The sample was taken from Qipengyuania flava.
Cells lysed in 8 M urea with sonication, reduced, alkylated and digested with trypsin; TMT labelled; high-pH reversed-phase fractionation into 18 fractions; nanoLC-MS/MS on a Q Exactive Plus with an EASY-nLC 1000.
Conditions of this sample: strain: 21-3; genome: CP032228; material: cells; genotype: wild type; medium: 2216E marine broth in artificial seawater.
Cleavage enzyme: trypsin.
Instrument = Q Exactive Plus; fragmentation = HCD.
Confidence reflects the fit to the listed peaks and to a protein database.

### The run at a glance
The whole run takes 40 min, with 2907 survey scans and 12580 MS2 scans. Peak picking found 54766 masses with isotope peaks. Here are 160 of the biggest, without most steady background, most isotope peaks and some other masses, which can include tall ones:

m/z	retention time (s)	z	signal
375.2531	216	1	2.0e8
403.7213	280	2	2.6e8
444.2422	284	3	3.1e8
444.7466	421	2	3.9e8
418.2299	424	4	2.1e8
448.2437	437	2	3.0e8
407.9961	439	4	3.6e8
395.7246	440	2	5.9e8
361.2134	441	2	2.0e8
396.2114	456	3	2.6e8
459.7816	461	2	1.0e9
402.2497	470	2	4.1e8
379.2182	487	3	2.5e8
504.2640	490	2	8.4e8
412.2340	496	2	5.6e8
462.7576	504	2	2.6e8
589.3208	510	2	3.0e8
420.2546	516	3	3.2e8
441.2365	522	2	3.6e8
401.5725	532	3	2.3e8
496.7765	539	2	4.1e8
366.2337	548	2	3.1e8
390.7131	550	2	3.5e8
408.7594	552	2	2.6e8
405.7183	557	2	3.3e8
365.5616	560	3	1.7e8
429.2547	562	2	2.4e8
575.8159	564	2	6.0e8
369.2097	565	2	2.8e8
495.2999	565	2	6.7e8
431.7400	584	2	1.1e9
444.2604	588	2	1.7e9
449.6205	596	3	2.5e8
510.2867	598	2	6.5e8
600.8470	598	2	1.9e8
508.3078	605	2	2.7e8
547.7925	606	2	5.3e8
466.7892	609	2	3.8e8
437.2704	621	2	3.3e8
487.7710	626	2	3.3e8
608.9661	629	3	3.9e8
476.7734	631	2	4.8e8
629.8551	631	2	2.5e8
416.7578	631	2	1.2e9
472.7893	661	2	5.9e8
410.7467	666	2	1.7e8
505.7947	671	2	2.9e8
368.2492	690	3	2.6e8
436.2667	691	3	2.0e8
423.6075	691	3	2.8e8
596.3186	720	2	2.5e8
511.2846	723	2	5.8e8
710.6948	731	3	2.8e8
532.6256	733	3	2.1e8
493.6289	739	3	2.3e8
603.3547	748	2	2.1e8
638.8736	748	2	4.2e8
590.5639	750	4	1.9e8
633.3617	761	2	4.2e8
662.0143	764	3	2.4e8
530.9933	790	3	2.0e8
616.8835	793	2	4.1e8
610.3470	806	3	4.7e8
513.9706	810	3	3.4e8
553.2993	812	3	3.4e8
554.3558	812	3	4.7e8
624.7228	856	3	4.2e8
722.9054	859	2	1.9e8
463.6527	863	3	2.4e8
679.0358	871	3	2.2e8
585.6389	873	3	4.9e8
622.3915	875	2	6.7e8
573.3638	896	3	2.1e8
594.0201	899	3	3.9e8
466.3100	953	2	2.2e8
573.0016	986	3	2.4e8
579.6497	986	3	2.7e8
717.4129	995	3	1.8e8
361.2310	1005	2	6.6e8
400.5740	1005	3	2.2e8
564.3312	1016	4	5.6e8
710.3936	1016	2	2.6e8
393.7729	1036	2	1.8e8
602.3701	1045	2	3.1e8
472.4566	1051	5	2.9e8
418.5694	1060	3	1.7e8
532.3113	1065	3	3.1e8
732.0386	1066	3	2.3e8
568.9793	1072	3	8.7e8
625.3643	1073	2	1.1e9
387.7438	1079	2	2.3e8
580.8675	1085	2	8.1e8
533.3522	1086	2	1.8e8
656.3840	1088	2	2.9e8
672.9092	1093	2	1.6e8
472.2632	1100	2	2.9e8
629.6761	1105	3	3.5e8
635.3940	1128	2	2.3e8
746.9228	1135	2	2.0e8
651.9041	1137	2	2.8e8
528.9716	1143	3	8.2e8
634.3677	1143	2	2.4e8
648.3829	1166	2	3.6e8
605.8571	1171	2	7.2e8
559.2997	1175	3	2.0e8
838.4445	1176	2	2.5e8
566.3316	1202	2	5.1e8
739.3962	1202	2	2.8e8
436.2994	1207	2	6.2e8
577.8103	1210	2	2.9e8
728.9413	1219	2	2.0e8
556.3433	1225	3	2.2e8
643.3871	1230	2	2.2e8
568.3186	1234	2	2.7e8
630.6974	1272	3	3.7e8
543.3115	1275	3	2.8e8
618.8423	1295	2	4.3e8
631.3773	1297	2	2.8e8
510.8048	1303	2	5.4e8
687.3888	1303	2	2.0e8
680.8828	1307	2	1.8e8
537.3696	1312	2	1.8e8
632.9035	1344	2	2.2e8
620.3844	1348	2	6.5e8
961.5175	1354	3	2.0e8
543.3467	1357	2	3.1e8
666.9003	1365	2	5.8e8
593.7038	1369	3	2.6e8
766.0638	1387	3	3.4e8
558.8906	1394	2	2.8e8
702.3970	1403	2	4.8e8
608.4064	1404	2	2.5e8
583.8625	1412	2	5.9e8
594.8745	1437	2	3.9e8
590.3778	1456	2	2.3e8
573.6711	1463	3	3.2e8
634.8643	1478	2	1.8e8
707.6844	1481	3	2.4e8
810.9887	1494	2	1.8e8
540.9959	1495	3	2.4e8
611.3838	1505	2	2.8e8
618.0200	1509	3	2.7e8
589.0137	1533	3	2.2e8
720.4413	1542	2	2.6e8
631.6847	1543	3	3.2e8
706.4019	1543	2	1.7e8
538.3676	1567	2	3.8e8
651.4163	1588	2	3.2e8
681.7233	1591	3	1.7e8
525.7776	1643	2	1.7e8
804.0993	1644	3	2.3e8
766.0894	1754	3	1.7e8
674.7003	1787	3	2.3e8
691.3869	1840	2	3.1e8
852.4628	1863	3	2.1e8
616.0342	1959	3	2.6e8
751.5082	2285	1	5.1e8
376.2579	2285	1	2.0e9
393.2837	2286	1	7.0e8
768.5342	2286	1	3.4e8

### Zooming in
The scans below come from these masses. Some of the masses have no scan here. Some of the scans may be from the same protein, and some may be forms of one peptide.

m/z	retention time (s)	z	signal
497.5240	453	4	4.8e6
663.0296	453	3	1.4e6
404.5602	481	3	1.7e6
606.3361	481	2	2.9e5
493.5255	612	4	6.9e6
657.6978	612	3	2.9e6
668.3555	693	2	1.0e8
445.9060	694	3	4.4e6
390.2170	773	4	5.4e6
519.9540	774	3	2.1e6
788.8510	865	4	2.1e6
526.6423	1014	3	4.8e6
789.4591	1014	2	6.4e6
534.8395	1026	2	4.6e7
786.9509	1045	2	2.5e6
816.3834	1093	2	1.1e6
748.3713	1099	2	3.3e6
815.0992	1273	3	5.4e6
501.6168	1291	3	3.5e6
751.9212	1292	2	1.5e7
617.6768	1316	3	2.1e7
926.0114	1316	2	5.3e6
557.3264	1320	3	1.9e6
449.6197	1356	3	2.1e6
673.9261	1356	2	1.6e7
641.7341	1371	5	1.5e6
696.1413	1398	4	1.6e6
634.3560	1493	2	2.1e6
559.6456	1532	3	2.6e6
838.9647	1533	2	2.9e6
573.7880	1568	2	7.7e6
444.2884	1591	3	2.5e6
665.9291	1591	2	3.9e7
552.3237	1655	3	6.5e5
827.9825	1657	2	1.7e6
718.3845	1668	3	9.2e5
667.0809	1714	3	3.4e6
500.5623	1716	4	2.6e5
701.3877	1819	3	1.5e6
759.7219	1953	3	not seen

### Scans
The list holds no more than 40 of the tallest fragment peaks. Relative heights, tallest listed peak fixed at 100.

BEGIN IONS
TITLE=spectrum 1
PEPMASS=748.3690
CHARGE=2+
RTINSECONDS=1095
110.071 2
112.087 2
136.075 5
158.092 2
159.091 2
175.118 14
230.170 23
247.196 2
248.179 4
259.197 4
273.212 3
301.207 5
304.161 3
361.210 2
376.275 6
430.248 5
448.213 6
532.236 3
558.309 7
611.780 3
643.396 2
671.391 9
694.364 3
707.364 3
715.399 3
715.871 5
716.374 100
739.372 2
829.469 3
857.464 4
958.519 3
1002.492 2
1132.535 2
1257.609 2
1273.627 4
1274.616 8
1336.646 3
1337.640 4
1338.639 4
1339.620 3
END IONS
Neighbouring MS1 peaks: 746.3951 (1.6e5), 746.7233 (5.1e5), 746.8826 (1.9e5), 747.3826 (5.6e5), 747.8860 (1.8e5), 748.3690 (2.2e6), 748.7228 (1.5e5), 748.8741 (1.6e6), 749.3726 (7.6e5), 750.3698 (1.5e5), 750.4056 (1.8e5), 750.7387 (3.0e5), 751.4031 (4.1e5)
Call: (tmt)-AEQLWTM(ox)SER - 90%
Peaks accounted for: 112.087 [immonium R-NH3], 158.092 [y1-NH3], 159.091 [immonium W], 175.118 [y1], 230.170 [tag ion], 273.212 [a1], 301.207 [b1], 304.161 [y2], 430.248 [b2], 558.309 [b3], 643.396 [a4], 671.391 [b4], 716.374 [precursor-CH4SO^2], 739.372 [precursor-H2O^2], 829.469 [a5], 857.464 [b5], 958.519 [b6], 1002.492 [y8-CH4SO]

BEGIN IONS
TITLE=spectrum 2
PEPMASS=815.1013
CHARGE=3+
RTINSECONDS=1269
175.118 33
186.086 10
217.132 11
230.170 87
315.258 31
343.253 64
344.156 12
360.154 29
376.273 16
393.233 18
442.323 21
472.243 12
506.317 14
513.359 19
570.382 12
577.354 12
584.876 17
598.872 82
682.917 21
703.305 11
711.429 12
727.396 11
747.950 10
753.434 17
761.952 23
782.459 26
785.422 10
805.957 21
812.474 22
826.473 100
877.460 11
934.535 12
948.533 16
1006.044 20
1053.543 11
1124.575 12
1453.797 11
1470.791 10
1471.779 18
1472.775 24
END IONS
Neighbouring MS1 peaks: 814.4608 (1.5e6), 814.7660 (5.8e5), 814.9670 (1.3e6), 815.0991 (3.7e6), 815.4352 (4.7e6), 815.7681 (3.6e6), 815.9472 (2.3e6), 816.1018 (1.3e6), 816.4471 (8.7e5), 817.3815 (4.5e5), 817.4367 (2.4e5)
Call: (tmt)-IVAGPDGK(tmt)PAGTEPFDTGNAA - 99%
Peaks accounted for: 186.086 [internal NA], 230.170 [tag ion], 315.258 [a1], 343.253 [b1], 344.156 [internal TGNA], 360.154 [internal PFD], 442.323 [b2], 513.359 [b3], 570.382 [b4], 598.872 [b8^2], 682.917 [b10^2], 711.429 [b11^2], 753.434 [b12-NH3^2], 761.952 [b12^2], 782.459 [b6], 826.473 [b13^2], 948.533 [b15^2], 1006.044 [b16^2]

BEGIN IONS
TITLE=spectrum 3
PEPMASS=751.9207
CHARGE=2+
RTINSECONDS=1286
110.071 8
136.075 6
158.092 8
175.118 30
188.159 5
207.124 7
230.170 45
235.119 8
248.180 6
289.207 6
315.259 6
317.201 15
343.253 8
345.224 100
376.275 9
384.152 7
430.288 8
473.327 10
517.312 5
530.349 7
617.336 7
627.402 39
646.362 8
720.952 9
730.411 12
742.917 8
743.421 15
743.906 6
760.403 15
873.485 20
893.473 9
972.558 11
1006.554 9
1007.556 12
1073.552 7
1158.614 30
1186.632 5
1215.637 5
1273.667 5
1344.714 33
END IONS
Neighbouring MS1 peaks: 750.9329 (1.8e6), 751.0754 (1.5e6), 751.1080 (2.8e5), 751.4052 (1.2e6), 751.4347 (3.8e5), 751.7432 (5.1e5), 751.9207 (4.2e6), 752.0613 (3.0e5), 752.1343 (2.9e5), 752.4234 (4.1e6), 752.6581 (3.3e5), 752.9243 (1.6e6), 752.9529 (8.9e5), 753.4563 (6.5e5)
Call: (tmt)-SLSENLVADGIR - 99%
Peaks accounted for: 158.092 [y1-NH3], 175.118 [y1], 230.170 [tag ion], 289.207 [a1], 317.201 [b1], 345.224 [y3], 430.288 [b2], 517.312 [b3], 646.362 [b4], 742.917 [precursor-H2O^2], 760.403 [b5], 873.485 [b6], 972.558 [b7], 1073.552 [y10], 1158.614 [b9], 1186.632 [y11], 1215.637 [b10]

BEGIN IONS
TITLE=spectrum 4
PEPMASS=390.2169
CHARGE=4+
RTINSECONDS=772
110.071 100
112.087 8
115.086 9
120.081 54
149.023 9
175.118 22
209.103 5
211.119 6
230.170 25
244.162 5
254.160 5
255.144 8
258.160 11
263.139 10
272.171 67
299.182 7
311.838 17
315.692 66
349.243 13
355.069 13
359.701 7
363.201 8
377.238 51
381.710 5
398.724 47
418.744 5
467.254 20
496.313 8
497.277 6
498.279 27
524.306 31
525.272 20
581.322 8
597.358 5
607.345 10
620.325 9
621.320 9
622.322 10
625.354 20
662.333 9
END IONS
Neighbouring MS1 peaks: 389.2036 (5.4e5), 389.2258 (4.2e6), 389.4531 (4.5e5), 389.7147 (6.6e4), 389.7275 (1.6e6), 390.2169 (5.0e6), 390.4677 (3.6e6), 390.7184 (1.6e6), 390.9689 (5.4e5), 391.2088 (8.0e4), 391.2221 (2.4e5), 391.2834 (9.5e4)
Call: (tmt)-FFTHAARPEPR - 99%
Peaks accounted for: 110.071 [immonium H], 112.087 [immonium R-NH3], 120.081 [immonium F], 175.118 [y1], 209.103 [internal HA], 230.170 [tag ion], 254.160 [y2-H2O], 255.144 [y2-NH3], 272.171 [y2], 299.182 [internal AAR], 311.838 [y8^3], 349.243 [a1], 363.201 [y6^2], 377.238 [b1], 381.710 [b4^2], 398.724 [y7^2], 467.254 [y8^2], 496.313 [a2], 524.306 [b2], 597.358 [a3], 607.345 [b3-H2O], 625.354 [b3]

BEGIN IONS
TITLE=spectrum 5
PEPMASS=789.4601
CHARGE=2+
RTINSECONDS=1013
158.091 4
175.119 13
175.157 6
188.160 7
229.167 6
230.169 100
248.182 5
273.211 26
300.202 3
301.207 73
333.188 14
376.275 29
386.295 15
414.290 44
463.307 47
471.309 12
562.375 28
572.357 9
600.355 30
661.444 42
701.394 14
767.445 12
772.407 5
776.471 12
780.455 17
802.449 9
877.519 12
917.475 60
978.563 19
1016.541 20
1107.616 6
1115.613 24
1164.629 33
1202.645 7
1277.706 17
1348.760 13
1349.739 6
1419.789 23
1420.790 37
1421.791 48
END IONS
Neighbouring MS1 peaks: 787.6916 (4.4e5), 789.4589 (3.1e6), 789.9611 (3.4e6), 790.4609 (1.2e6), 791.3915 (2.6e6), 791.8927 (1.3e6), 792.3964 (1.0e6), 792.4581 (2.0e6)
Call: (tmt)-AIGETTDVVSK(tmt) - 99%
Peaks accounted for: 230.169 [tag ion], 273.211 [a1], 301.207 [b1], 376.275 [y1], 386.295 [a2], 414.290 [b2], 463.307 [y2], 471.309 [b3], 562.375 [y3], 572.357 [a4], 600.355 [b4], 661.444 [y4], 776.471 [y5], 780.455 [precursor-H2O^2], 802.449 [b6], 877.519 [y6], 917.475 [b7], 978.563 [y7], 1016.541 [b8], 1107.616 [y8], 1115.613 [b9], 1164.629 [y9], 1202.645 [b10], 1277.706 [y10]

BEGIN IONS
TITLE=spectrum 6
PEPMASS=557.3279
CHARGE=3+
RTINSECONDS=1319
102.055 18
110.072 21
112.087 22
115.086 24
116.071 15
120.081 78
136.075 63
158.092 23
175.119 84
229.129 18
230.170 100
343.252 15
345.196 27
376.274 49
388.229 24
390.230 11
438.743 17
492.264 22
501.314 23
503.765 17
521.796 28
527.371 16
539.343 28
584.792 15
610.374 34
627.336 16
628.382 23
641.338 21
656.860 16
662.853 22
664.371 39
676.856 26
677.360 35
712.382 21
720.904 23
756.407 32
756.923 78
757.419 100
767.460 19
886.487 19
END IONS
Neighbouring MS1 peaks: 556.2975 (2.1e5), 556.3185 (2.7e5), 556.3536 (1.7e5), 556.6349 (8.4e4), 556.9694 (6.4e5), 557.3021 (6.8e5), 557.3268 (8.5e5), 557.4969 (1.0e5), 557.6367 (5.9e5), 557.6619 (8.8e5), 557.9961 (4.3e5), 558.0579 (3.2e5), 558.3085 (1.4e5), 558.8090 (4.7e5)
Call: (tmt)-LLGDRFEAYK(tmt) - 99%
Peaks accounted for: 102.055 [immonium E], 112.087 [immonium R-NH3], 120.081 [immonium F], 136.075 [immonium Y], 230.170 [tag ion], 343.252 [b1], 376.274 [y1], 521.796 [y6^2], 539.343 [y2], 610.374 [y3], 628.382 [b4], 664.371 [y9^2], 767.460 [b5-NH3], 886.487 [y5]

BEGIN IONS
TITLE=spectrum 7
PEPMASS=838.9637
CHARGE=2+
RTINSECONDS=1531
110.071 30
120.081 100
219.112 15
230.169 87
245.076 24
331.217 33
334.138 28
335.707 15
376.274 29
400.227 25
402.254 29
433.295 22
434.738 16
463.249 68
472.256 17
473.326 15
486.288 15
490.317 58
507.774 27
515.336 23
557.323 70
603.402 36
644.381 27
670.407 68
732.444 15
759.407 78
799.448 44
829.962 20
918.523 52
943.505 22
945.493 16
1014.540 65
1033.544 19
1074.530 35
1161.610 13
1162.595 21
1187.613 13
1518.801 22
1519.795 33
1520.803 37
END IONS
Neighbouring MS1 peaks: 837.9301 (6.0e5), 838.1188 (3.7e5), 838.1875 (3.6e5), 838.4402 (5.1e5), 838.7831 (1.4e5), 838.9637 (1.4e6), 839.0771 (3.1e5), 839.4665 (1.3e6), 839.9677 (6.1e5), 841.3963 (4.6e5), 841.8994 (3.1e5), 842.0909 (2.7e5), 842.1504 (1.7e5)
Call: (tmt)-TALEDWEIGGK(tmt) - 99%
Peaks accounted for: 230.169 [tag ion], 331.217 [b1], 376.274 [y1], 402.254 [b2], 433.295 [y2], 490.317 [y3], 515.336 [b3], 603.402 [y4], 644.381 [b4], 732.444 [y5], 759.407 [b5], 829.962 [precursor-H2O^2], 918.523 [y6], 945.493 [b6], 1033.544 [y7], 1074.530 [b7], 1162.595 [y8], 1187.613 [b8]

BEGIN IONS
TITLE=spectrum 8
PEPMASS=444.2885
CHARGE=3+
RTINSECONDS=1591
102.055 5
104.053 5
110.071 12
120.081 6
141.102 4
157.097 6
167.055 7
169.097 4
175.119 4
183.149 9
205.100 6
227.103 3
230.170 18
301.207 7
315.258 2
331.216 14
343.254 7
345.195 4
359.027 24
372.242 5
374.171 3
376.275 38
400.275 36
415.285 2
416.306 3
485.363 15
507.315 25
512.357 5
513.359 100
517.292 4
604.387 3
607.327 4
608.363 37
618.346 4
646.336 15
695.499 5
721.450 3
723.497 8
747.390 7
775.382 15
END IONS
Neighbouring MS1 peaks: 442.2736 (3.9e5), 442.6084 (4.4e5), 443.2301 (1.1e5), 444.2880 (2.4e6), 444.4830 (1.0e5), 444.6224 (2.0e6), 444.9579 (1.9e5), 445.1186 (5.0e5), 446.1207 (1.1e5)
Call: (tmt)-IGLPITMK(tmt) - 99%
Peaks accounted for: 104.053 [immonium M], 230.170 [tag ion], 315.258 [a1], 343.254 [b1], 376.275 [y1], 400.275 [b2], 485.363 [a3], 507.315 [y2], 513.359 [b3], 608.363 [y3], 695.499 [a5], 721.450 [y4], 723.497 [b5]

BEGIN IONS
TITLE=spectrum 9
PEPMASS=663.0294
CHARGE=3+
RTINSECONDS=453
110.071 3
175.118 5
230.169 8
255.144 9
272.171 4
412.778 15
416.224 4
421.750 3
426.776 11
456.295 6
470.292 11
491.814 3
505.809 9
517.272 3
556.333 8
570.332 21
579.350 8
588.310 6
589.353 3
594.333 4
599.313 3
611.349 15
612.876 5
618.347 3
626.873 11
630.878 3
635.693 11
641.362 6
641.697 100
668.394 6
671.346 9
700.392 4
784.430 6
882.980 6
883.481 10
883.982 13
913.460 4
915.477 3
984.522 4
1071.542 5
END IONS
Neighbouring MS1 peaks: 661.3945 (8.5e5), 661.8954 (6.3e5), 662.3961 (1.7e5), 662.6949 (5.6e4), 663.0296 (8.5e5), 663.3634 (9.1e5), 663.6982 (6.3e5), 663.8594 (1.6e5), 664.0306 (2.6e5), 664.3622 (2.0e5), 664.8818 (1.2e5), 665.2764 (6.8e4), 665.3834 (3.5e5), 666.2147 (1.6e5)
Call: (tmt)-K(tmt)AGHSAELM(ox)ATGSPR - 99%
Peaks accounted for: 110.071 [immonium H], 175.118 [y1], 230.169 [tag ion], 255.144 [y2-NH3], 272.171 [y2], 416.224 [y4], 426.776 [b4^2], 470.292 [b5^2], 505.809 [b6^2], 517.272 [y5], 570.332 [b7^2], 588.310 [y6], 626.873 [b8^2], 641.697 [precursor-CH4SO^3], 671.346 [y7-CH4SO], 700.392 [b9^2], 784.430 [y8-CH4SO], 1071.542 [y11-CH4SO]

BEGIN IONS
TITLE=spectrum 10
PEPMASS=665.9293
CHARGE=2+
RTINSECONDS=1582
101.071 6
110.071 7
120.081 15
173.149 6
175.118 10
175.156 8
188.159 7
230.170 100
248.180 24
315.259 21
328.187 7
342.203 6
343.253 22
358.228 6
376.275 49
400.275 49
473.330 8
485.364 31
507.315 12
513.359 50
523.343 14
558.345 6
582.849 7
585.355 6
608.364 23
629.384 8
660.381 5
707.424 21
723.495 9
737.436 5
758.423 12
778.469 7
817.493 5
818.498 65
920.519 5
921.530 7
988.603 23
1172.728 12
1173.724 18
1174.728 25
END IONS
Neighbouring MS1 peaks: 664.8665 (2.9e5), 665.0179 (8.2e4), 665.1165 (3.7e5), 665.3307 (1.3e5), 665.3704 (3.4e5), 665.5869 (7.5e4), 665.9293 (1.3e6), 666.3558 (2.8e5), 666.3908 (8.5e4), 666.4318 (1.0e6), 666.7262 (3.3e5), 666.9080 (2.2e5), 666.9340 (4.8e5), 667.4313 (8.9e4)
Same neutral mass as scan 8, in a different charge state and at about the same time. The peaks in common include that scan's b1, b2, b3, b5, y1, y2 and y3.
Call: (tmt)-IGLPITMK(tmt) - 99%
Peaks accounted for: 230.170 [tag ion], 315.259 [a1], 343.253 [b1], 376.275 [y1], 400.275 [b2], 485.364 [a3], 507.315 [y2], 513.359 [b3], 608.364 [y3], 723.495 [b5], 818.498 [y5], 988.603 [y7]

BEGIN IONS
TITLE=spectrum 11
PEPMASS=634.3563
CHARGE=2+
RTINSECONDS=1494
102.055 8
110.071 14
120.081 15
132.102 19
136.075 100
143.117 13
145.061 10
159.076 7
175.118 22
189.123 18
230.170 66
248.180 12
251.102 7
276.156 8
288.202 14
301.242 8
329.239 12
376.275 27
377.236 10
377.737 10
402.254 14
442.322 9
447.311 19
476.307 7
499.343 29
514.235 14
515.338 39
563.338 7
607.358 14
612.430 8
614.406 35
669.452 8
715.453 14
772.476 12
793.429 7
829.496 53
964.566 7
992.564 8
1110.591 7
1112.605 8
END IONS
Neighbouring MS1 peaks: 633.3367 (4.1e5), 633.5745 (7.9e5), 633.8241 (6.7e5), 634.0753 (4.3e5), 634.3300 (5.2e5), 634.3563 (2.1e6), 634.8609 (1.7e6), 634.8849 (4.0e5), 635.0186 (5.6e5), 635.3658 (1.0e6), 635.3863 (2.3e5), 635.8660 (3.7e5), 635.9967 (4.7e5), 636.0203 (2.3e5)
Call: (tmt)-TALVTGGYSGL - 99%
Peaks accounted for: 132.102 [y1], 136.075 [immonium Y], 145.061 [internal SG], 159.076 [internal TG], 189.123 [y2], 230.170 [tag ion], 251.102 [internal YS], 276.156 [y3], 402.254 [b2], 515.338 [b3], 614.406 [b4], 715.453 [b5], 772.476 [b6], 829.496 [b7], 964.566 [a8], 992.564 [b8]

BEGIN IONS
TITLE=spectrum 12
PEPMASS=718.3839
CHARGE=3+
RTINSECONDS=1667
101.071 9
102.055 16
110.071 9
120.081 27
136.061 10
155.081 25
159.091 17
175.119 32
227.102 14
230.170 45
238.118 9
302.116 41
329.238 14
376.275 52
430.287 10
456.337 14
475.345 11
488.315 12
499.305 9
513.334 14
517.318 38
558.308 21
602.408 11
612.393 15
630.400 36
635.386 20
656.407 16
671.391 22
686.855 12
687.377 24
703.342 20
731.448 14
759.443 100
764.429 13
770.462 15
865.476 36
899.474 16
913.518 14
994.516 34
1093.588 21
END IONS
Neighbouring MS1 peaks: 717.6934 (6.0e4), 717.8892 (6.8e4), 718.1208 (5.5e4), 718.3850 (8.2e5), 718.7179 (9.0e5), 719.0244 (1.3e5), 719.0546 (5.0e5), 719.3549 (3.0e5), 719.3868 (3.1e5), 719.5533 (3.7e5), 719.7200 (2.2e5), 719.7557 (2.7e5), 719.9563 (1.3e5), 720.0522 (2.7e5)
Call: (tmt)-VTSIEPGM(ox)VETEFTLVR - 99%
Peaks accounted for: 102.055 [immonium E], 120.081 [immonium F], 155.081 [internal PG], 175.119 [y1], 227.102 [internal EP], 230.170 [tag ion], 302.116 [internal PGM(ox)], 329.238 [b1], 430.287 [b2], 488.315 [y4], 499.305 [b3-H2O], 517.318 [b3], 602.408 [a4], 612.393 [b4-H2O], 630.400 [b4], 635.386 [y5], 731.448 [a5], 759.443 [b5], 764.429 [y6], 865.476 [y7], 913.518 [b7], 994.516 [y8], 1093.588 [y9]

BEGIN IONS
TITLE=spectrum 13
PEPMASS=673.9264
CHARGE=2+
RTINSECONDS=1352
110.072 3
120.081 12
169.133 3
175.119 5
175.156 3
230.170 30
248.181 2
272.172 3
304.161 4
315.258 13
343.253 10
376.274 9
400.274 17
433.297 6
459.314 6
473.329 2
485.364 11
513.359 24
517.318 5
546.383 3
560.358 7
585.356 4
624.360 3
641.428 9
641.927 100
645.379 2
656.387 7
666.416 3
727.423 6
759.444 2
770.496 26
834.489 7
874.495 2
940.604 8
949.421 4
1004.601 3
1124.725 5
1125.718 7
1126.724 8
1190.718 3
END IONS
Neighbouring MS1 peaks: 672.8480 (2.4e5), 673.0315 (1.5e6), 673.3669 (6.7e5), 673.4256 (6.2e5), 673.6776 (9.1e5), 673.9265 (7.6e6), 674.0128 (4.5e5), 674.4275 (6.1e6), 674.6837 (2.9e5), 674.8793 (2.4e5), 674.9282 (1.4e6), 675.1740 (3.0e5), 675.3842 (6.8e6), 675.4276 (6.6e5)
Compared with scan 10, the neutral mass is about 15.99 Da heavier. Recurring here: scan 10's b1, b2, b3 and y1. Moved by the same mass: that scan's y3 to 624.360, y5 to 834.489, y7 to 1004.601.
Call: (tmt)-IGLPITM(ox)K(tmt) - 99%
Peaks accounted for: 230.170 [tag ion], 315.258 [a1], 343.253 [b1], 376.274 [y1], 400.274 [b2], 459.314 [y2-CH4SO], 485.364 [a3], 513.359 [b3], 560.358 [y3-CH4SO], 624.360 [y3], 641.927 [precursor-CH4SO^2], 770.496 [y5-CH4SO], 834.489 [y5], 940.604 [y7-CH4SO], 1004.601 [y7]

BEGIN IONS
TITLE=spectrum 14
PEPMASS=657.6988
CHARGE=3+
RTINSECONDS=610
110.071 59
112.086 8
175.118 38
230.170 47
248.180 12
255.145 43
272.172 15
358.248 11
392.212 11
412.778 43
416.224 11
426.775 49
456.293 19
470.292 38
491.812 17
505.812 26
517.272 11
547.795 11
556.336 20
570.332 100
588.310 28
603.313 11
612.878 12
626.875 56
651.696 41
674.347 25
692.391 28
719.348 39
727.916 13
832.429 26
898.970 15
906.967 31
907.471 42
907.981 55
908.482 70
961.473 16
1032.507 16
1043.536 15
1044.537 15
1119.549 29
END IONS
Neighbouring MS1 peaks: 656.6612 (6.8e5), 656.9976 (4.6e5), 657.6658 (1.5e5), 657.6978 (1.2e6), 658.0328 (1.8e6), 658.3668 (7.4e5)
Compared with scan 9, this peptide measures about 15.99 Da lighter. Shared peaks include that scan's b6^2, b7^2, b8^2, y1, y2, y4, y5 and y6. Shifted by that mass, divided by the ion's charge: scan 9's b9^2 to 692.391.
Call: (tmt)-K(tmt)AGHSAELMATGSPR - 99%
Peaks accounted for: 110.071 [immonium H], 112.086 [immonium R-NH3], 175.118 [y1], 230.170 [tag ion], 255.145 [y2-NH3], 272.172 [y2], 358.248 [b3^2], 416.224 [y4], 426.775 [b4^2], 470.292 [b5^2], 505.812 [b6^2], 517.272 [y5], 570.332 [b7^2], 588.310 [y6], 626.875 [b8^2], 651.696 [precursor-H2O^3], 692.391 [b9^2], 719.348 [y7], 727.916 [b10^2], 832.429 [y8], 961.473 [y9], 1032.507 [y10], 1119.549 [y11]

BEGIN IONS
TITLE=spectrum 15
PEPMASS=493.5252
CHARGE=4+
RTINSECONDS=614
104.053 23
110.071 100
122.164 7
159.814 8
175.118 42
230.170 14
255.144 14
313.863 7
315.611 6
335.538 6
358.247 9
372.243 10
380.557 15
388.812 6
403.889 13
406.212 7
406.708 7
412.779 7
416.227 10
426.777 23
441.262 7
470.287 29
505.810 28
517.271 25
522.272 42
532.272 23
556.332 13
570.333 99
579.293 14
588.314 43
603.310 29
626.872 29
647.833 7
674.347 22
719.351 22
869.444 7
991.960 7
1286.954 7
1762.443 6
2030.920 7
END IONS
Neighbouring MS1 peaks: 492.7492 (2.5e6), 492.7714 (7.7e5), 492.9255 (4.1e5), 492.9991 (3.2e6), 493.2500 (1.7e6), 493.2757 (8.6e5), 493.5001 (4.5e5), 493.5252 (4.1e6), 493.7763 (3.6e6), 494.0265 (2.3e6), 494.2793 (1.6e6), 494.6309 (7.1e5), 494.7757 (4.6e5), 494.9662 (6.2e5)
The same neutral mass as scan 14, in a different charge state and at about the same time. Recurring here: scan 14's b6^2, b7^2, b8^2, y1, y4, y5, y6 and y7.
Call: (tmt)-K(tmt)AGHSAELMATGSPR - 99%
Peaks accounted for: 104.053 [immonium M], 110.071 [immonium H], 175.118 [y1], 230.170 [tag ion], 255.144 [y2-NH3], 313.863 [b5^3], 358.247 [b3^2], 380.557 [b7^3], 416.227 [y4], 426.777 [b4^2], 470.287 [b5^2], 505.810 [b6^2], 517.271 [y5], 570.333 [b7^2], 588.314 [y6], 626.872 [b8^2], 719.351 [y7]

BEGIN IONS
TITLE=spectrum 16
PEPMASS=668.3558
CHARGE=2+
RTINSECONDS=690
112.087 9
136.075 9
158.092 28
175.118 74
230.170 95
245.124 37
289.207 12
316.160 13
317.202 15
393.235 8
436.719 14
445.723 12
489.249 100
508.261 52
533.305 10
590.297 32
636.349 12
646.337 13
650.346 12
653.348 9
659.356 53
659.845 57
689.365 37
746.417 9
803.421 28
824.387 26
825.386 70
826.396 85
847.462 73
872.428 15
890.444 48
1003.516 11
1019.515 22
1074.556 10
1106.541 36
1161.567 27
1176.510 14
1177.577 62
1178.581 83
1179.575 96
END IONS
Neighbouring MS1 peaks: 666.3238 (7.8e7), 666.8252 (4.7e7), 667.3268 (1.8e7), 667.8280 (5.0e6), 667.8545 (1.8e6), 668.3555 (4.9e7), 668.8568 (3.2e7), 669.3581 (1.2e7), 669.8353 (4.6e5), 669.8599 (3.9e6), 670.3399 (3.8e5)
Call: (tmt)-SGDTVNSLASR - 99%
Peaks accounted for: 112.087 [immonium R-NH3], 158.092 [y1-NH3], 175.118 [y1], 230.170 [tag ion], 245.124 [y2-NH3], 289.207 [a1], 316.160 [y3-NH3], 317.202 [b1], 489.249 [b3], 533.305 [y5], 590.297 [b4], 659.356 [precursor-H2O^2], 659.845 [precursor-NH3^2], 689.365 [b5], 746.417 [y7], 803.421 [b6], 847.462 [y8], 872.428 [b7-H2O], 890.444 [b7], 1003.516 [b8], 1019.515 [y10], 1074.556 [b9]

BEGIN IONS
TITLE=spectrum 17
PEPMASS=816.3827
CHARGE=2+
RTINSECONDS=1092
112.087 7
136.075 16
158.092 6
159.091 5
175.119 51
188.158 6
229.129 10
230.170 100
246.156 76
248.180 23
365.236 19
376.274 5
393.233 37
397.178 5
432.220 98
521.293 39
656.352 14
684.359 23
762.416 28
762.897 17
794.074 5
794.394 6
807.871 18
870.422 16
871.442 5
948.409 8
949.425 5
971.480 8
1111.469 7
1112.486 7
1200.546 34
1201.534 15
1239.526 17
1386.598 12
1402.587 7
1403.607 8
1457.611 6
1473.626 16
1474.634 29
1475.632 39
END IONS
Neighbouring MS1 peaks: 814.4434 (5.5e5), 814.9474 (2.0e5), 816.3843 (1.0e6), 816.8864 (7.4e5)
Call: (tmt)-YQYWTNDGEAR - 99%
Peaks accounted for: 112.087 [immonium R-NH3], 136.075 [immonium Y], 158.092 [y1-NH3], 159.091 [immonium W], 175.119 [y1], 229.129 [y2-NH3], 230.170 [tag ion], 246.156 [y2], 365.236 [a1], 393.233 [b1], 432.220 [y4], 521.293 [b2], 656.352 [a3], 684.359 [b3], 807.871 [precursor-NH3^2], 870.422 [b4], 948.409 [y8], 971.480 [b5], 1111.469 [y9], 1200.546 [b7], 1239.526 [y10], 1386.598 [b9]

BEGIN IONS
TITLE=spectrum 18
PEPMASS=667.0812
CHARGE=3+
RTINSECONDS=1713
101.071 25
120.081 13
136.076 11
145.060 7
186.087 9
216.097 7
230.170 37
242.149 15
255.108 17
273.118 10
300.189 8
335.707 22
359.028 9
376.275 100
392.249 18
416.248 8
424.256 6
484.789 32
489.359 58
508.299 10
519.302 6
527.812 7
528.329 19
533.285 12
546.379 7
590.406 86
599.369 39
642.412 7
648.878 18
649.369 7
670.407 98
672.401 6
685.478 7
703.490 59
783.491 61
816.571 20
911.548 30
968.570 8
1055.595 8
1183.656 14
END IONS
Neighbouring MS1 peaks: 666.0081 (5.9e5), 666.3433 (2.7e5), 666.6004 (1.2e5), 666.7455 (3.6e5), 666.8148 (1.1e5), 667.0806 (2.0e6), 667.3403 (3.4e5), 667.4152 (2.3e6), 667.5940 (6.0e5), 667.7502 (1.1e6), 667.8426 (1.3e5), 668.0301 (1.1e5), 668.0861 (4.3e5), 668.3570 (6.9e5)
Call: (tmt)-LGQAALQGSQLLTLK(tmt) - 99%
Peaks accounted for: 101.071 [immonium Q], 145.060 [internal GS], 186.087 [internal GQ], 216.097 [internal SQ], 230.170 [tag ion], 242.149 [internal LQ], 255.108 [internal QGS-H2O], 273.118 [internal QGS], 376.275 [y1], 489.359 [y2], 528.329 [b3], 590.406 [y3], 599.369 [b4], 642.412 [a5], 670.407 [b5], 685.478 [y4-H2O], 703.490 [y4], 783.491 [b6], 816.571 [y5], 911.548 [b7], 968.570 [b8], 1055.595 [b9], 1183.656 [b10]

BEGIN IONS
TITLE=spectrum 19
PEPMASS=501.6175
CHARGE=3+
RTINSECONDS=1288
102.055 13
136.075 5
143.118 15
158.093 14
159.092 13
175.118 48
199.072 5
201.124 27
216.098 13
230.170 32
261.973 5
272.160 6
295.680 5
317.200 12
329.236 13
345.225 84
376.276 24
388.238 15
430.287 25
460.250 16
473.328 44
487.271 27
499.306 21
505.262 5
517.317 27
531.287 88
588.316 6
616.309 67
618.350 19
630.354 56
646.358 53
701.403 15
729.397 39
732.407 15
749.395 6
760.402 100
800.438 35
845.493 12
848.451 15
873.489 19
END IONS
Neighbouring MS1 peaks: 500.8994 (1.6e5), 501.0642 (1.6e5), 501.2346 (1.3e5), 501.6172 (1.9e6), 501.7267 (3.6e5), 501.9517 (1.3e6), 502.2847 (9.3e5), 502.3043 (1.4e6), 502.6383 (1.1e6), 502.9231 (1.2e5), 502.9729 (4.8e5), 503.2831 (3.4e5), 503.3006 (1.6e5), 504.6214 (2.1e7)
The same neutral mass as scan 3, in a different charge state and at about the same time. Shared peaks include that scan's b1, b2, b3, b4, b5, b6, y1 and y3.
Call: (tmt)-SLSENLVADGIR - 99%
Peaks accounted for: 102.055 [immonium E], 158.093 [y1-NH3], 175.118 [y1], 201.124 [internal LS], 230.170 [tag ion], 317.200 [b1], 345.225 [y3], 430.287 [b2], 460.250 [y4], 499.306 [b3-H2O], 517.317 [b3], 531.287 [y5], 630.354 [y6], 646.358 [b4], 732.407 [a5], 760.402 [b5], 845.493 [a6], 873.489 [b6]

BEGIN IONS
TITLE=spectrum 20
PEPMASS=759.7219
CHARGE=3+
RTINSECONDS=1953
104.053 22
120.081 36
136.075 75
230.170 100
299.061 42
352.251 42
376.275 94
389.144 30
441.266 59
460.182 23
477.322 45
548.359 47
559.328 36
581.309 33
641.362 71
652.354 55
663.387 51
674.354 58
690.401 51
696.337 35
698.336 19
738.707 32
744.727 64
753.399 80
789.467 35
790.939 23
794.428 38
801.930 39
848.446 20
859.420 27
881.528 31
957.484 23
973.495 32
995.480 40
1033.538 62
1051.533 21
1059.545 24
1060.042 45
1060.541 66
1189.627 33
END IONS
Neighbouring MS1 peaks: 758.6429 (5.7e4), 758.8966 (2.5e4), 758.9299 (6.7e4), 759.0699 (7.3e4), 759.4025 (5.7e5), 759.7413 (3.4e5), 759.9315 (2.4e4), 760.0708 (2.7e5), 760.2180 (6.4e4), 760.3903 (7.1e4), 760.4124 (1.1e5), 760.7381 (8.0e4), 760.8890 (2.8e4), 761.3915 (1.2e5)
Call: (tmt)-FIAEVEDVGMYMDATK(tmt) - 99%
Peaks accounted for: 104.053 [immonium M], 120.081 [immonium F], 136.075 [immonium Y], 230.170 [tag ion], 376.275 [y1], 477.322 [y2], 548.359 [y3], 663.387 [y4], 690.401 [b4], 789.467 [b5], 794.428 [y5], 957.484 [y6], 1033.538 [b7], 1189.627 [b9]

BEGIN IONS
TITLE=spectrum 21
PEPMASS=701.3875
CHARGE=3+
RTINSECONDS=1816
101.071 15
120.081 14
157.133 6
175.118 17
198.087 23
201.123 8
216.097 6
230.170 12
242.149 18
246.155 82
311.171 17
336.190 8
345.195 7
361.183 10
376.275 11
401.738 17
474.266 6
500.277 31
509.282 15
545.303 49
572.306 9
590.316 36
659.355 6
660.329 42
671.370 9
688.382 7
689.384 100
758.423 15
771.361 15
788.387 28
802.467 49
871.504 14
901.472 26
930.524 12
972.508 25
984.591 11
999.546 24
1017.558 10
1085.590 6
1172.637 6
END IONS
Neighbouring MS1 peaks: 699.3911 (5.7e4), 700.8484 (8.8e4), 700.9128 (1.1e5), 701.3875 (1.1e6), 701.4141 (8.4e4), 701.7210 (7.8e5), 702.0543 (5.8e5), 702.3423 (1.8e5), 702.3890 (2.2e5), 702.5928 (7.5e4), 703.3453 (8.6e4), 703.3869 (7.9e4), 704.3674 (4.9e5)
Call: (tmt)-AMGTVLQSLALQN(deam)ALDAR - 99%
Peaks accounted for: 101.071 [immonium Q], 175.118 [y1], 198.087 [internal QS-H2O], 201.123 [internal TV], 216.097 [internal QS], 230.170 [tag ion], 242.149 [internal LQ], 246.155 [y2], 361.183 [y3], 474.266 [y4], 545.303 [y5], 572.306 [b4-H2O], 590.316 [b4], 660.329 [y6], 671.370 [b5-H2O], 689.384 [b5], 771.361 [y7-NH3], 788.387 [y7], 802.467 [b6], 901.472 [y8], 930.524 [b7], 972.508 [y9], 999.546 [b8-H2O], 1017.558 [b8], 1085.590 [y10]

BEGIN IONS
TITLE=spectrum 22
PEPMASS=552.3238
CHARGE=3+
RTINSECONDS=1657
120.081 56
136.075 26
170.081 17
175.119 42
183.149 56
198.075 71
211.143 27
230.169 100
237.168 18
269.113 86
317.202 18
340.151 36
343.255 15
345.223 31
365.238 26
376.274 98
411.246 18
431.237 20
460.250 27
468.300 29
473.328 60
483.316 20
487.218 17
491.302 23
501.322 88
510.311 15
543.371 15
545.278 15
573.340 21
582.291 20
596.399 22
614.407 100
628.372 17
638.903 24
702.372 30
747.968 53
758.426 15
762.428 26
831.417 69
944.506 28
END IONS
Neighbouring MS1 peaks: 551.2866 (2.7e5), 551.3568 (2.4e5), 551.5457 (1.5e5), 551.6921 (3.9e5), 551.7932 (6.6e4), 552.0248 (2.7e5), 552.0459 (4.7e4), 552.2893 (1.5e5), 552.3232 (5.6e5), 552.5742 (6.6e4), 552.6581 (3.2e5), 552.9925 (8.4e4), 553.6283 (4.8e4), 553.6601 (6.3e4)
Call: (tmt)-IASIPIEEIDVAR - 99%
Peaks accounted for: 175.119 [y1], 230.169 [tag ion], 343.255 [b1], 345.223 [y3], 460.250 [y4], 473.328 [a3], 483.316 [b3-H2O], 501.322 [b3], 573.340 [y5], 596.399 [b4-H2O], 614.407 [b4], 702.372 [y6], 831.417 [y7], 944.506 [y8]

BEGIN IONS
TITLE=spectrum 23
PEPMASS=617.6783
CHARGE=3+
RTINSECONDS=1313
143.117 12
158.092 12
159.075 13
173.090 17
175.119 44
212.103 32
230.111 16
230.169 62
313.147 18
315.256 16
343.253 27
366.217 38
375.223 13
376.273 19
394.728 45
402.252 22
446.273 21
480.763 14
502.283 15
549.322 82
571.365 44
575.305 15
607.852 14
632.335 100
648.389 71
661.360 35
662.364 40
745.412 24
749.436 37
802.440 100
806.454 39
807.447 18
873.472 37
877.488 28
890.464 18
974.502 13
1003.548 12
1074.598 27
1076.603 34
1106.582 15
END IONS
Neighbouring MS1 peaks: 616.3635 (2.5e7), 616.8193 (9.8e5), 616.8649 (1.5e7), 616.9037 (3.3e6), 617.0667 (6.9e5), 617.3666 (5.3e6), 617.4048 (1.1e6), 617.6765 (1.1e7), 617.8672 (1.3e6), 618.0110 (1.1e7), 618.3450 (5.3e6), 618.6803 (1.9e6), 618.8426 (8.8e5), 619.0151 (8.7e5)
Call: (tmt)-TAFVTGATAGIGEATVR - 99%
Peaks accounted for: 158.092 [y1-NH3], 159.075 [internal TG], 173.090 [internal AT], 175.119 [y1], 212.103 [internal TGA-H2O], 230.111 [internal TGA], 230.169 [tag ion], 402.252 [b2], 446.273 [y4], 549.322 [b3], 575.305 [y5], 632.335 [y6], 648.389 [b4], 745.412 [y7], 749.436 [b5], 802.440 [y8], 806.454 [b6], 873.472 [y9], 877.488 [b7]

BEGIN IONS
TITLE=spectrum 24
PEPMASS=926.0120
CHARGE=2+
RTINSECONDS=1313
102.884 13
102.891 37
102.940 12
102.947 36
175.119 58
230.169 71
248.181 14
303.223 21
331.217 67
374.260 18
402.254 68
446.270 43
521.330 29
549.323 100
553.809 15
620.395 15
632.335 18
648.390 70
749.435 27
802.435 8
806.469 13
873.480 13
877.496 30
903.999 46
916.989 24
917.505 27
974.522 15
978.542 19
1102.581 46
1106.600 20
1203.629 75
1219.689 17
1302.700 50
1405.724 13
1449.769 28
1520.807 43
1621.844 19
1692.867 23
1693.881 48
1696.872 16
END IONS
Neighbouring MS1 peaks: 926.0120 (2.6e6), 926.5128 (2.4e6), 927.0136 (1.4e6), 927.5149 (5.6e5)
The same neutral mass as scan 23, at another charge and at about the same time. The peaks in common include that scan's b5, b6, b7, y1, y4, y6, y8 and y9.
Call: (tmt)-TAFVTGATAGIGEATVR - 99%
Peaks accounted for: 175.119 [y1], 230.169 [tag ion], 303.223 [a1], 331.217 [b1], 374.260 [a2], 402.254 [b2], 446.270 [y4], 521.330 [a3], 549.323 [b3], 620.395 [a4], 632.335 [y6], 648.390 [b4], 749.435 [b5], 802.435 [y8], 806.469 [b6], 873.480 [y9], 877.496 [b7], 917.505 [precursor-NH3^2], 974.522 [y10], 978.542 [b8], 1102.581 [y12], 1106.600 [b10], 1203.629 [y13], 1219.689 [b11], 1302.700 [y14], 1449.769 [y15], 1520.807 [y16]

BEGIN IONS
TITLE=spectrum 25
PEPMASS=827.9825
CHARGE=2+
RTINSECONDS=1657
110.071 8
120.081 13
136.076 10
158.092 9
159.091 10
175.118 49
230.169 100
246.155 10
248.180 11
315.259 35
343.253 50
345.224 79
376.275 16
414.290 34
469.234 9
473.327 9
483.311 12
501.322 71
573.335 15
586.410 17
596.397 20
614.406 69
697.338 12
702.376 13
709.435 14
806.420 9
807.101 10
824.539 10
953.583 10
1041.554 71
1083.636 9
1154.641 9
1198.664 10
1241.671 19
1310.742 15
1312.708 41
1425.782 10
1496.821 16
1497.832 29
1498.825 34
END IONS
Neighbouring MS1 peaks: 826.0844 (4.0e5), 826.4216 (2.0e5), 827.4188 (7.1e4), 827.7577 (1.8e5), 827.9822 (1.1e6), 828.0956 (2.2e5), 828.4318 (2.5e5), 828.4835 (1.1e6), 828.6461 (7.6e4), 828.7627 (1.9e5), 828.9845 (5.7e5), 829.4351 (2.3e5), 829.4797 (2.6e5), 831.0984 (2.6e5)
Same neutral mass as scan 22, in a different charge state and at about the same time. Recurring here: scan 22's b1, b3, b4, y1, y3, y5 and y6.
Call: (tmt)-IASIPIEEIDVAR - 99%
Peaks accounted for: 158.092 [y1-NH3], 175.118 [y1], 230.169 [tag ion], 246.155 [y2], 315.259 [a1], 343.253 [b1], 345.224 [y3], 414.290 [b2], 473.327 [a3], 483.311 [b3-H2O], 501.322 [b3], 573.335 [y5], 586.410 [a4], 596.397 [b4-H2O], 614.406 [b4], 697.338 [internal PIEEID], 702.376 [y6], 824.539 [b6], 953.583 [b7], 1041.554 [y9], 1154.641 [y10], 1241.671 [y11], 1310.742 [b10], 1312.708 [y12]

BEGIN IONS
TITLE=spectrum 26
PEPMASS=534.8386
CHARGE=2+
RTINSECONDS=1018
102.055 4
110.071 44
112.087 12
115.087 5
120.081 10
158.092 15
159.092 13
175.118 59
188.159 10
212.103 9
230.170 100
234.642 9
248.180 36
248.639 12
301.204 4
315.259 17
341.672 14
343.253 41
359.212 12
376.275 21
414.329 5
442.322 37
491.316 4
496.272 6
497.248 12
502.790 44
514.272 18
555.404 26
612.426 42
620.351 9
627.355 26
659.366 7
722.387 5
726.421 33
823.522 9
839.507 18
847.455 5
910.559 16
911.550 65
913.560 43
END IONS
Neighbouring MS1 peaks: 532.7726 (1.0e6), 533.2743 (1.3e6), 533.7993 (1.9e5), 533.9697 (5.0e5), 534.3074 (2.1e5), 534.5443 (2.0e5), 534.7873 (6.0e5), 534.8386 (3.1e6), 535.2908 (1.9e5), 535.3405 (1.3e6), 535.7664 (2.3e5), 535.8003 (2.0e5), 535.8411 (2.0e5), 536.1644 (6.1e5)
Call: (tmt)-LVIGPNAR - 99%
Peaks accounted for: 112.087 [immonium R-NH3], 158.092 [y1-NH3], 175.118 [y1], 230.170 [tag ion], 315.259 [a1], 343.253 [b1], 414.329 [a2], 442.322 [b2], 497.248 [y5-NH3], 514.272 [y5], 555.404 [b3], 612.426 [b4], 627.355 [y6], 726.421 [y7], 823.522 [b6]

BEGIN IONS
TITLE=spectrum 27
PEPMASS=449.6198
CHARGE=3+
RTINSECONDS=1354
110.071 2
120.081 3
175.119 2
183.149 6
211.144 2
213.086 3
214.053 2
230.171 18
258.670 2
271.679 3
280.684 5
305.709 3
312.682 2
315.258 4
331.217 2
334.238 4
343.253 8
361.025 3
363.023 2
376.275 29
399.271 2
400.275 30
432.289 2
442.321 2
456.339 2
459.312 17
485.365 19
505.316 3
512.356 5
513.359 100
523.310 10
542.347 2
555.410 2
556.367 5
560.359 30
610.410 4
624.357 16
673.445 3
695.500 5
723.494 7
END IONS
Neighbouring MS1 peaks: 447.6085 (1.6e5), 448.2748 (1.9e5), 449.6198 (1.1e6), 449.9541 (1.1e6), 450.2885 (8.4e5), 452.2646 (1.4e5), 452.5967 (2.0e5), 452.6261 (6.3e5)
The same neutral mass as scan 13, at another charge and at about the same time. Shared peaks include that scan's b1, b2, b3, y1 and y3.
Call: (tmt)-IGLPITM(ox)K(tmt) - 99%
Peaks accounted for: 183.149 [internal LP-CO], 211.144 [internal LP], 230.171 [tag ion], 280.684 [y3-CH4SO^2], 312.682 [y3^2], 315.258 [a1], 343.253 [b1], 376.275 [y1], 400.275 [b2], 459.312 [y2-CH4SO], 485.365 [a3], 513.359 [b3], 523.310 [y2], 560.359 [y3-CH4SO], 610.410 [b4], 624.357 [y3], 673.445 [y4-CH4SO], 695.500 [a5], 723.494 [b5]

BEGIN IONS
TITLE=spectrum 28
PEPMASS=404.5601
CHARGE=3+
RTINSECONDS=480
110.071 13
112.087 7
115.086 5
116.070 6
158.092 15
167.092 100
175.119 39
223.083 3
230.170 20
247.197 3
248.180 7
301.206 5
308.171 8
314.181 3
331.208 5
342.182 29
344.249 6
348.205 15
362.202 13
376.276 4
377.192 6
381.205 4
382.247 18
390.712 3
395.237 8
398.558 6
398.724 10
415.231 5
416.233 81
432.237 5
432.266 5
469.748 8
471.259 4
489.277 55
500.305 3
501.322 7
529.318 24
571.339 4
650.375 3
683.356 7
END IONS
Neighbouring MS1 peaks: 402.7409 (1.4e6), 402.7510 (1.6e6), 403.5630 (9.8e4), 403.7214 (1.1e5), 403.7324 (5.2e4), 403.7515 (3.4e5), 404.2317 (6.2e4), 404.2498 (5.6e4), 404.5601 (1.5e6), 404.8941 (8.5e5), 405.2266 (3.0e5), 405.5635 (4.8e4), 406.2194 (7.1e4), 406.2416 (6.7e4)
Call: (tmt)-ADLH(cam)GTGVR - 90%
Peaks accounted for: 110.071 [immonium H], 112.087 [immonium R-NH3], 158.092 [y1-NH3], 175.119 [y1], 230.170 [tag ion], 301.206 [b1], 308.171 [internal LH(cam)], 314.181 [y3-NH3], 331.208 [y3], 342.182 [y6^2], 362.202 [b4^2], 390.712 [b5^2], 398.558 [precursor-H2O^3], 398.724 [y7^2], 415.231 [y4-NH3], 416.233 [b2], 469.748 [b7^2], 489.277 [y5], 501.322 [a3], 529.318 [b3], 683.356 [y6]

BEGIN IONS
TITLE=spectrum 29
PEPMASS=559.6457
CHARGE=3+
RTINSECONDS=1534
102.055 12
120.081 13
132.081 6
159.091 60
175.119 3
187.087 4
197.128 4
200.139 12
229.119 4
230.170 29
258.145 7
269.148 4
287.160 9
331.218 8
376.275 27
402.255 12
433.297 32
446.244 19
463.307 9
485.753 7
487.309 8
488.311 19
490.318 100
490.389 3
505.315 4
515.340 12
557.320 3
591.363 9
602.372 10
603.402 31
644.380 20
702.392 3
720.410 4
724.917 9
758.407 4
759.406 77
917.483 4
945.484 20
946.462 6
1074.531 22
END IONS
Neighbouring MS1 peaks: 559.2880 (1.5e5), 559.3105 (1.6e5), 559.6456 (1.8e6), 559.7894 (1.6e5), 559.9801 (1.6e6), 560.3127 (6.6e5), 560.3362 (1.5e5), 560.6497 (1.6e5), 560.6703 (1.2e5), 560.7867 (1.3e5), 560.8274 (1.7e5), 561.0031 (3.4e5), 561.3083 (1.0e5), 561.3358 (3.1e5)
Same neutral mass as scan 7, at another charge and at about the same time. Shared peaks include that scan's b4, b5, b6, b7, y1, y2, y3 and y4.
Call: (tmt)-TALEDWEIGGK(tmt) - 99%
Peaks accounted for: 102.055 [immonium E], 159.091 [immonium W], 230.170 [tag ion], 331.218 [b1], 376.275 [y1], 402.255 [b2], 433.297 [y2], 490.318 [y3], 515.340 [b3], 603.402 [y4], 644.380 [b4], 759.406 [b5], 945.484 [b6], 1074.531 [b7]

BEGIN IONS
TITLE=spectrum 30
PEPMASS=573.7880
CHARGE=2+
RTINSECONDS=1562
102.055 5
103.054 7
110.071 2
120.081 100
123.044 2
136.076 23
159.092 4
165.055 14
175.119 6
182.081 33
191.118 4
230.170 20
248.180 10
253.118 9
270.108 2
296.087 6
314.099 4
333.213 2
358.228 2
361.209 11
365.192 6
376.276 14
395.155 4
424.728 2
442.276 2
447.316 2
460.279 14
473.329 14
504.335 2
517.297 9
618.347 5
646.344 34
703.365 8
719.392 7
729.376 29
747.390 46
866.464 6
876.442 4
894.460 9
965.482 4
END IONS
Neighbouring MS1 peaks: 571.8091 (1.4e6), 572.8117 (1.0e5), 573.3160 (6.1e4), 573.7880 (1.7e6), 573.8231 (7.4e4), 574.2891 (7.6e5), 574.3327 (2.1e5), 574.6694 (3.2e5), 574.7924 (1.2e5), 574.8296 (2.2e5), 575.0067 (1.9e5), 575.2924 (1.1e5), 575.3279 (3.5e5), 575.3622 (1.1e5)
Call: (tmt)-MVGETFAY - 99%
Peaks accounted for: 102.055 [immonium E], 120.081 [immonium F], 136.076 [immonium Y], 182.081 [y1], 230.170 [tag ion], 253.118 [y2], 333.213 [a1], 361.209 [b1], 460.279 [b2], 517.297 [b3], 618.347 [a4], 646.344 [b4], 719.392 [a5], 729.376 [b5-H2O], 747.390 [b5], 866.464 [a6], 876.442 [b6-H2O], 894.460 [b6], 965.482 [b7]

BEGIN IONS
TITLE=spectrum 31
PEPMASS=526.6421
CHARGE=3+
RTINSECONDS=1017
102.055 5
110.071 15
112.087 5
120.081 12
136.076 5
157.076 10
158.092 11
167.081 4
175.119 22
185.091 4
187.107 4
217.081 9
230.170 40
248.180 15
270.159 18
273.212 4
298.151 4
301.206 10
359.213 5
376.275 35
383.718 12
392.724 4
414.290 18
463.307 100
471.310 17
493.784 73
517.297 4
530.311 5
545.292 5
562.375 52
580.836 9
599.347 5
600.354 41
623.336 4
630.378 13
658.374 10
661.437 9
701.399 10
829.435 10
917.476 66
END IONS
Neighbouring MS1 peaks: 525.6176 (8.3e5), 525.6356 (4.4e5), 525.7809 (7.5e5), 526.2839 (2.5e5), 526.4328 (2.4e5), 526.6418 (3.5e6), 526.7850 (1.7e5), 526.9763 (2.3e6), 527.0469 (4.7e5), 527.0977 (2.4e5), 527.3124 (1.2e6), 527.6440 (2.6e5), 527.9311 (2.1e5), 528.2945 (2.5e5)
The same neutral mass as scan 5, in a different charge state and at about the same time. Recurring here: scan 5's b2, b3, b4, b7, y1, y2, y3 and y4.
Call: (tmt)-AIGETTDVVSK(tmt) - 99%
Peaks accounted for: 102.055 [immonium E], 187.107 [internal VS], 217.081 [internal TD], 230.170 [tag ion], 273.212 [a1], 301.206 [b1], 376.275 [y1], 414.290 [b2], 463.307 [y2], 471.310 [b3], 562.375 [y3], 600.354 [b4], 661.437 [y4], 701.399 [b5], 917.476 [b7]

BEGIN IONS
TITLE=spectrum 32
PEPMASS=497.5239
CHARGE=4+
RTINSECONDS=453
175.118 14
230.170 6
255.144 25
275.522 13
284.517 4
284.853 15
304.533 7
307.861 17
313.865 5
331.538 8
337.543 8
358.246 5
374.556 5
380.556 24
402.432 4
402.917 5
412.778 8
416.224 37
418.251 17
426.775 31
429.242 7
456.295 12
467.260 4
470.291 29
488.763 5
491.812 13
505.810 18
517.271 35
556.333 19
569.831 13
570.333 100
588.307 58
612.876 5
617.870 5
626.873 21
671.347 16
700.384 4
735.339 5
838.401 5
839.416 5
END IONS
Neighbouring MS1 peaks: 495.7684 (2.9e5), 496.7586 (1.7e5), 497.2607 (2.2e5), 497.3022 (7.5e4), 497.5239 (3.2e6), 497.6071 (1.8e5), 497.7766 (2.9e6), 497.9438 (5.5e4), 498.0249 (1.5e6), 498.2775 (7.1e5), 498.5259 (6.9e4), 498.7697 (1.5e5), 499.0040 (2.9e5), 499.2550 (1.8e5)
The same neutral mass as scan 9, at another charge and at about the same time. The peaks in common include scan 9's b6^2, b7^2, b8^2, b9^2, y1, y4, y5 and y6.
Call: (tmt)-K(tmt)AGHSAELM(ox)ATGSPR - 99%
Peaks accounted for: 175.118 [y1], 230.170 [tag ion], 255.144 [y2-NH3], 284.853 [b4^3], 313.865 [b5^3], 337.543 [b6^3], 358.246 [b3^2], 380.556 [b7^3], 416.224 [y4], 418.251 [b8^3], 426.775 [b4^2], 467.260 [b9^3], 470.291 [b5^2], 505.810 [b6^2], 517.271 [y5], 570.333 [b7^2], 588.307 [y6], 617.870 [b8-H2O^2], 626.873 [b8^2], 671.347 [y7-CH4SO], 700.384 [b9^2], 735.339 [y7]

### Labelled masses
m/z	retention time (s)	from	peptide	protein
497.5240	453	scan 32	(tmt)-K(tmt)AGHSAELM(ox)ATGSPR	hisS
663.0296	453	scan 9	(tmt)-K(tmt)AGHSAELM(ox)ATGSPR	hisS
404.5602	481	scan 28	(tmt)-ADLH(cam)GTGVR	NADP-dependent 3-hydroxy acid dehydrogenase (A0A222ERK4)
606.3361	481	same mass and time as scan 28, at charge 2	(tmt)-ADLH(cam)GTGVR	NADP-dependent 3-hydroxy acid dehydrogenase (A0A222ERK4)
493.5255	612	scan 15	(tmt)-K(tmt)AGHSAELMATGSPR	hisS
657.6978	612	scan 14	(tmt)-K(tmt)AGHSAELMATGSPR	hisS
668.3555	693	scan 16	(tmt)-SGDTVNSLASR	Metalloprotease (A0A3T1CI50)
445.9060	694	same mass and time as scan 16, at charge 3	(tmt)-SGDTVNSLASR	Metalloprotease (A0A3T1CI50)
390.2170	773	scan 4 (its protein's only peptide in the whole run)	(tmt)-FFTHAARPEPR	Sodium:proton antiporter (A0A222ESB6) (rests on one peptide)
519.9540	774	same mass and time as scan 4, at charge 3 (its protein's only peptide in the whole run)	(tmt)-FFTHAARPEPR	Sodium:proton antiporter (A0A222ESB6) (rests on one peptide)
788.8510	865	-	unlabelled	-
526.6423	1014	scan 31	(tmt)-AIGETTDVVSK(tmt)	hisS
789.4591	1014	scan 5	(tmt)-AIGETTDVVSK(tmt)	hisS
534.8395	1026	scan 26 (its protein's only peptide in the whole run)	(tmt)-LVIGPNAR	hemE (rests on one peptide)
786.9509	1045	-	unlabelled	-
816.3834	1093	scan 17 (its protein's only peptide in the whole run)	(tmt)-YQYWTNDGEAR	phaC (rests on one peptide)
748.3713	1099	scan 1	(tmt)-AEQLWTM(ox)SER	Probable oxidoreductase (A0A5P6N9R5)
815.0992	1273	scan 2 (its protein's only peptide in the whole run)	(tmt)-IVAGPDGK(tmt)PAGTEPFDTGNAA	xseB (rests on one peptide)
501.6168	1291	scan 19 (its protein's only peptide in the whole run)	(tmt)-SLSENLVADGIR	NAD(P)-dependent oxidoreductase (A0A3T1CE53) (rests on one peptide)
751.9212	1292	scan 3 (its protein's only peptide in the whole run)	(tmt)-SLSENLVADGIR	NAD(P)-dependent oxidoreductase (A0A3T1CE53) (rests on one peptide)
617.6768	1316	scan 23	(tmt)-TAFVTGATAGIGEATVR	NADP-dependent 3-hydroxy acid dehydrogenase (A0A222ERK4)
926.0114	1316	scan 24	(tmt)-TAFVTGATAGIGEATVR	NADP-dependent 3-hydroxy acid dehydrogenase (A0A222ERK4)
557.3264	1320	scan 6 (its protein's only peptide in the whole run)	(tmt)-LLGDRFEAYK(tmt)	Short-chain dehydrogenase (A0A3T1CFX7) (rests on one peptide)
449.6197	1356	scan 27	(tmt)-IGLPITM(ox)K(tmt)	Electron transfer flavoprotein-ubiquinone oxidoreductase (A0A5P6ND80)
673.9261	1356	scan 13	(tmt)-IGLPITM(ox)K(tmt)	Electron transfer flavoprotein-ubiquinone oxidoreductase (A0A5P6ND80)
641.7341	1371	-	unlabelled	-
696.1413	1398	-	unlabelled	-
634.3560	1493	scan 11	(tmt)-TALVTGGYSGL	Probable oxidoreductase (A0A5P6N9R5)
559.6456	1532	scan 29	(tmt)-TALEDWEIGGK(tmt)	Cytochrome P450 (A0A222ERR5)
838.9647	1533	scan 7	(tmt)-TALEDWEIGGK(tmt)	Cytochrome P450 (A0A222ERR5)
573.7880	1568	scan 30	(tmt)-MVGETFAY	Probable oxidoreductase (A0A5P6N9R5)
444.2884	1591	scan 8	(tmt)-IGLPITMK(tmt)	Electron transfer flavoprotein-ubiquinone oxidoreductase (A0A5P6ND80)
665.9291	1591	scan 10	(tmt)-IGLPITMK(tmt)	Electron transfer flavoprotein-ubiquinone oxidoreductase (A0A5P6ND80)
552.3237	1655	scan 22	(tmt)-IASIPIEEIDVAR	Cytochrome P450 (A0A222ERR5)
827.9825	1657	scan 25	(tmt)-IASIPIEEIDVAR	Cytochrome P450 (A0A222ERR5)
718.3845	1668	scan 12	(tmt)-VTSIEPGM(ox)VETEFTLVR	NADP-dependent 3-hydroxy acid dehydrogenase (A0A222ERK4)
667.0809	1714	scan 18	(tmt)-LGQAALQGSQLLTLK(tmt)	Metalloprotease (A0A3T1CI50)
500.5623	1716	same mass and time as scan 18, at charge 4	(tmt)-LGQAALQGSQLLTLK(tmt)	Metalloprotease (A0A3T1CI50)
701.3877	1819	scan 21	(tmt)-AMGTVLQSLALQN(deam)ALDAR	Metalloprotease (A0A3T1CI50)
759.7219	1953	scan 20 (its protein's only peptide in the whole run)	(tmt)-FIAEVEDVGMYMDATK(tmt)	proB (rests on one peptide)

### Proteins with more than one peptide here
- Scans 1, 11 and 30: 3 peptides of Probable oxidoreductase (D0Y83_05305, A0A5P6N9R5, Qipengyuania flava). These scans cover residues 23-33 and 303-320 of its 320 residues.
- Scans 5, 9, 14, 15, 31 and 32: 2 peptides of Histidine--tRNA ligase (hisS, A0A3T1CEF0, Qipengyuania flava). These scans cover residues 55-65 and 354-368 of its 420 residues.
- Scans 7, 22, 25 and 29: 2 peptides of Cytochrome P450 (D0Y83_00765, A0A222ERR5, Qipengyuania flava). These scans cover residues 14-26 and 311-321 of its 420 residues.
- Scans 12, 23, 24 and 28: 3 peptides of NADP-dependent 3-hydroxy acid dehydrogenase (EKJ_02440, A0A222ERK4, Qipengyuania flava). These scans cover residues 3-19 and 164-189 of its 249 residues.
- Scans 16, 18 and 21: 3 peptides of Metalloprotease (EKJ_14980, A0A3T1CI50, Qipengyuania flava). These scans cover residues 194-208, 234-251 and 468-478 of its 514 residues.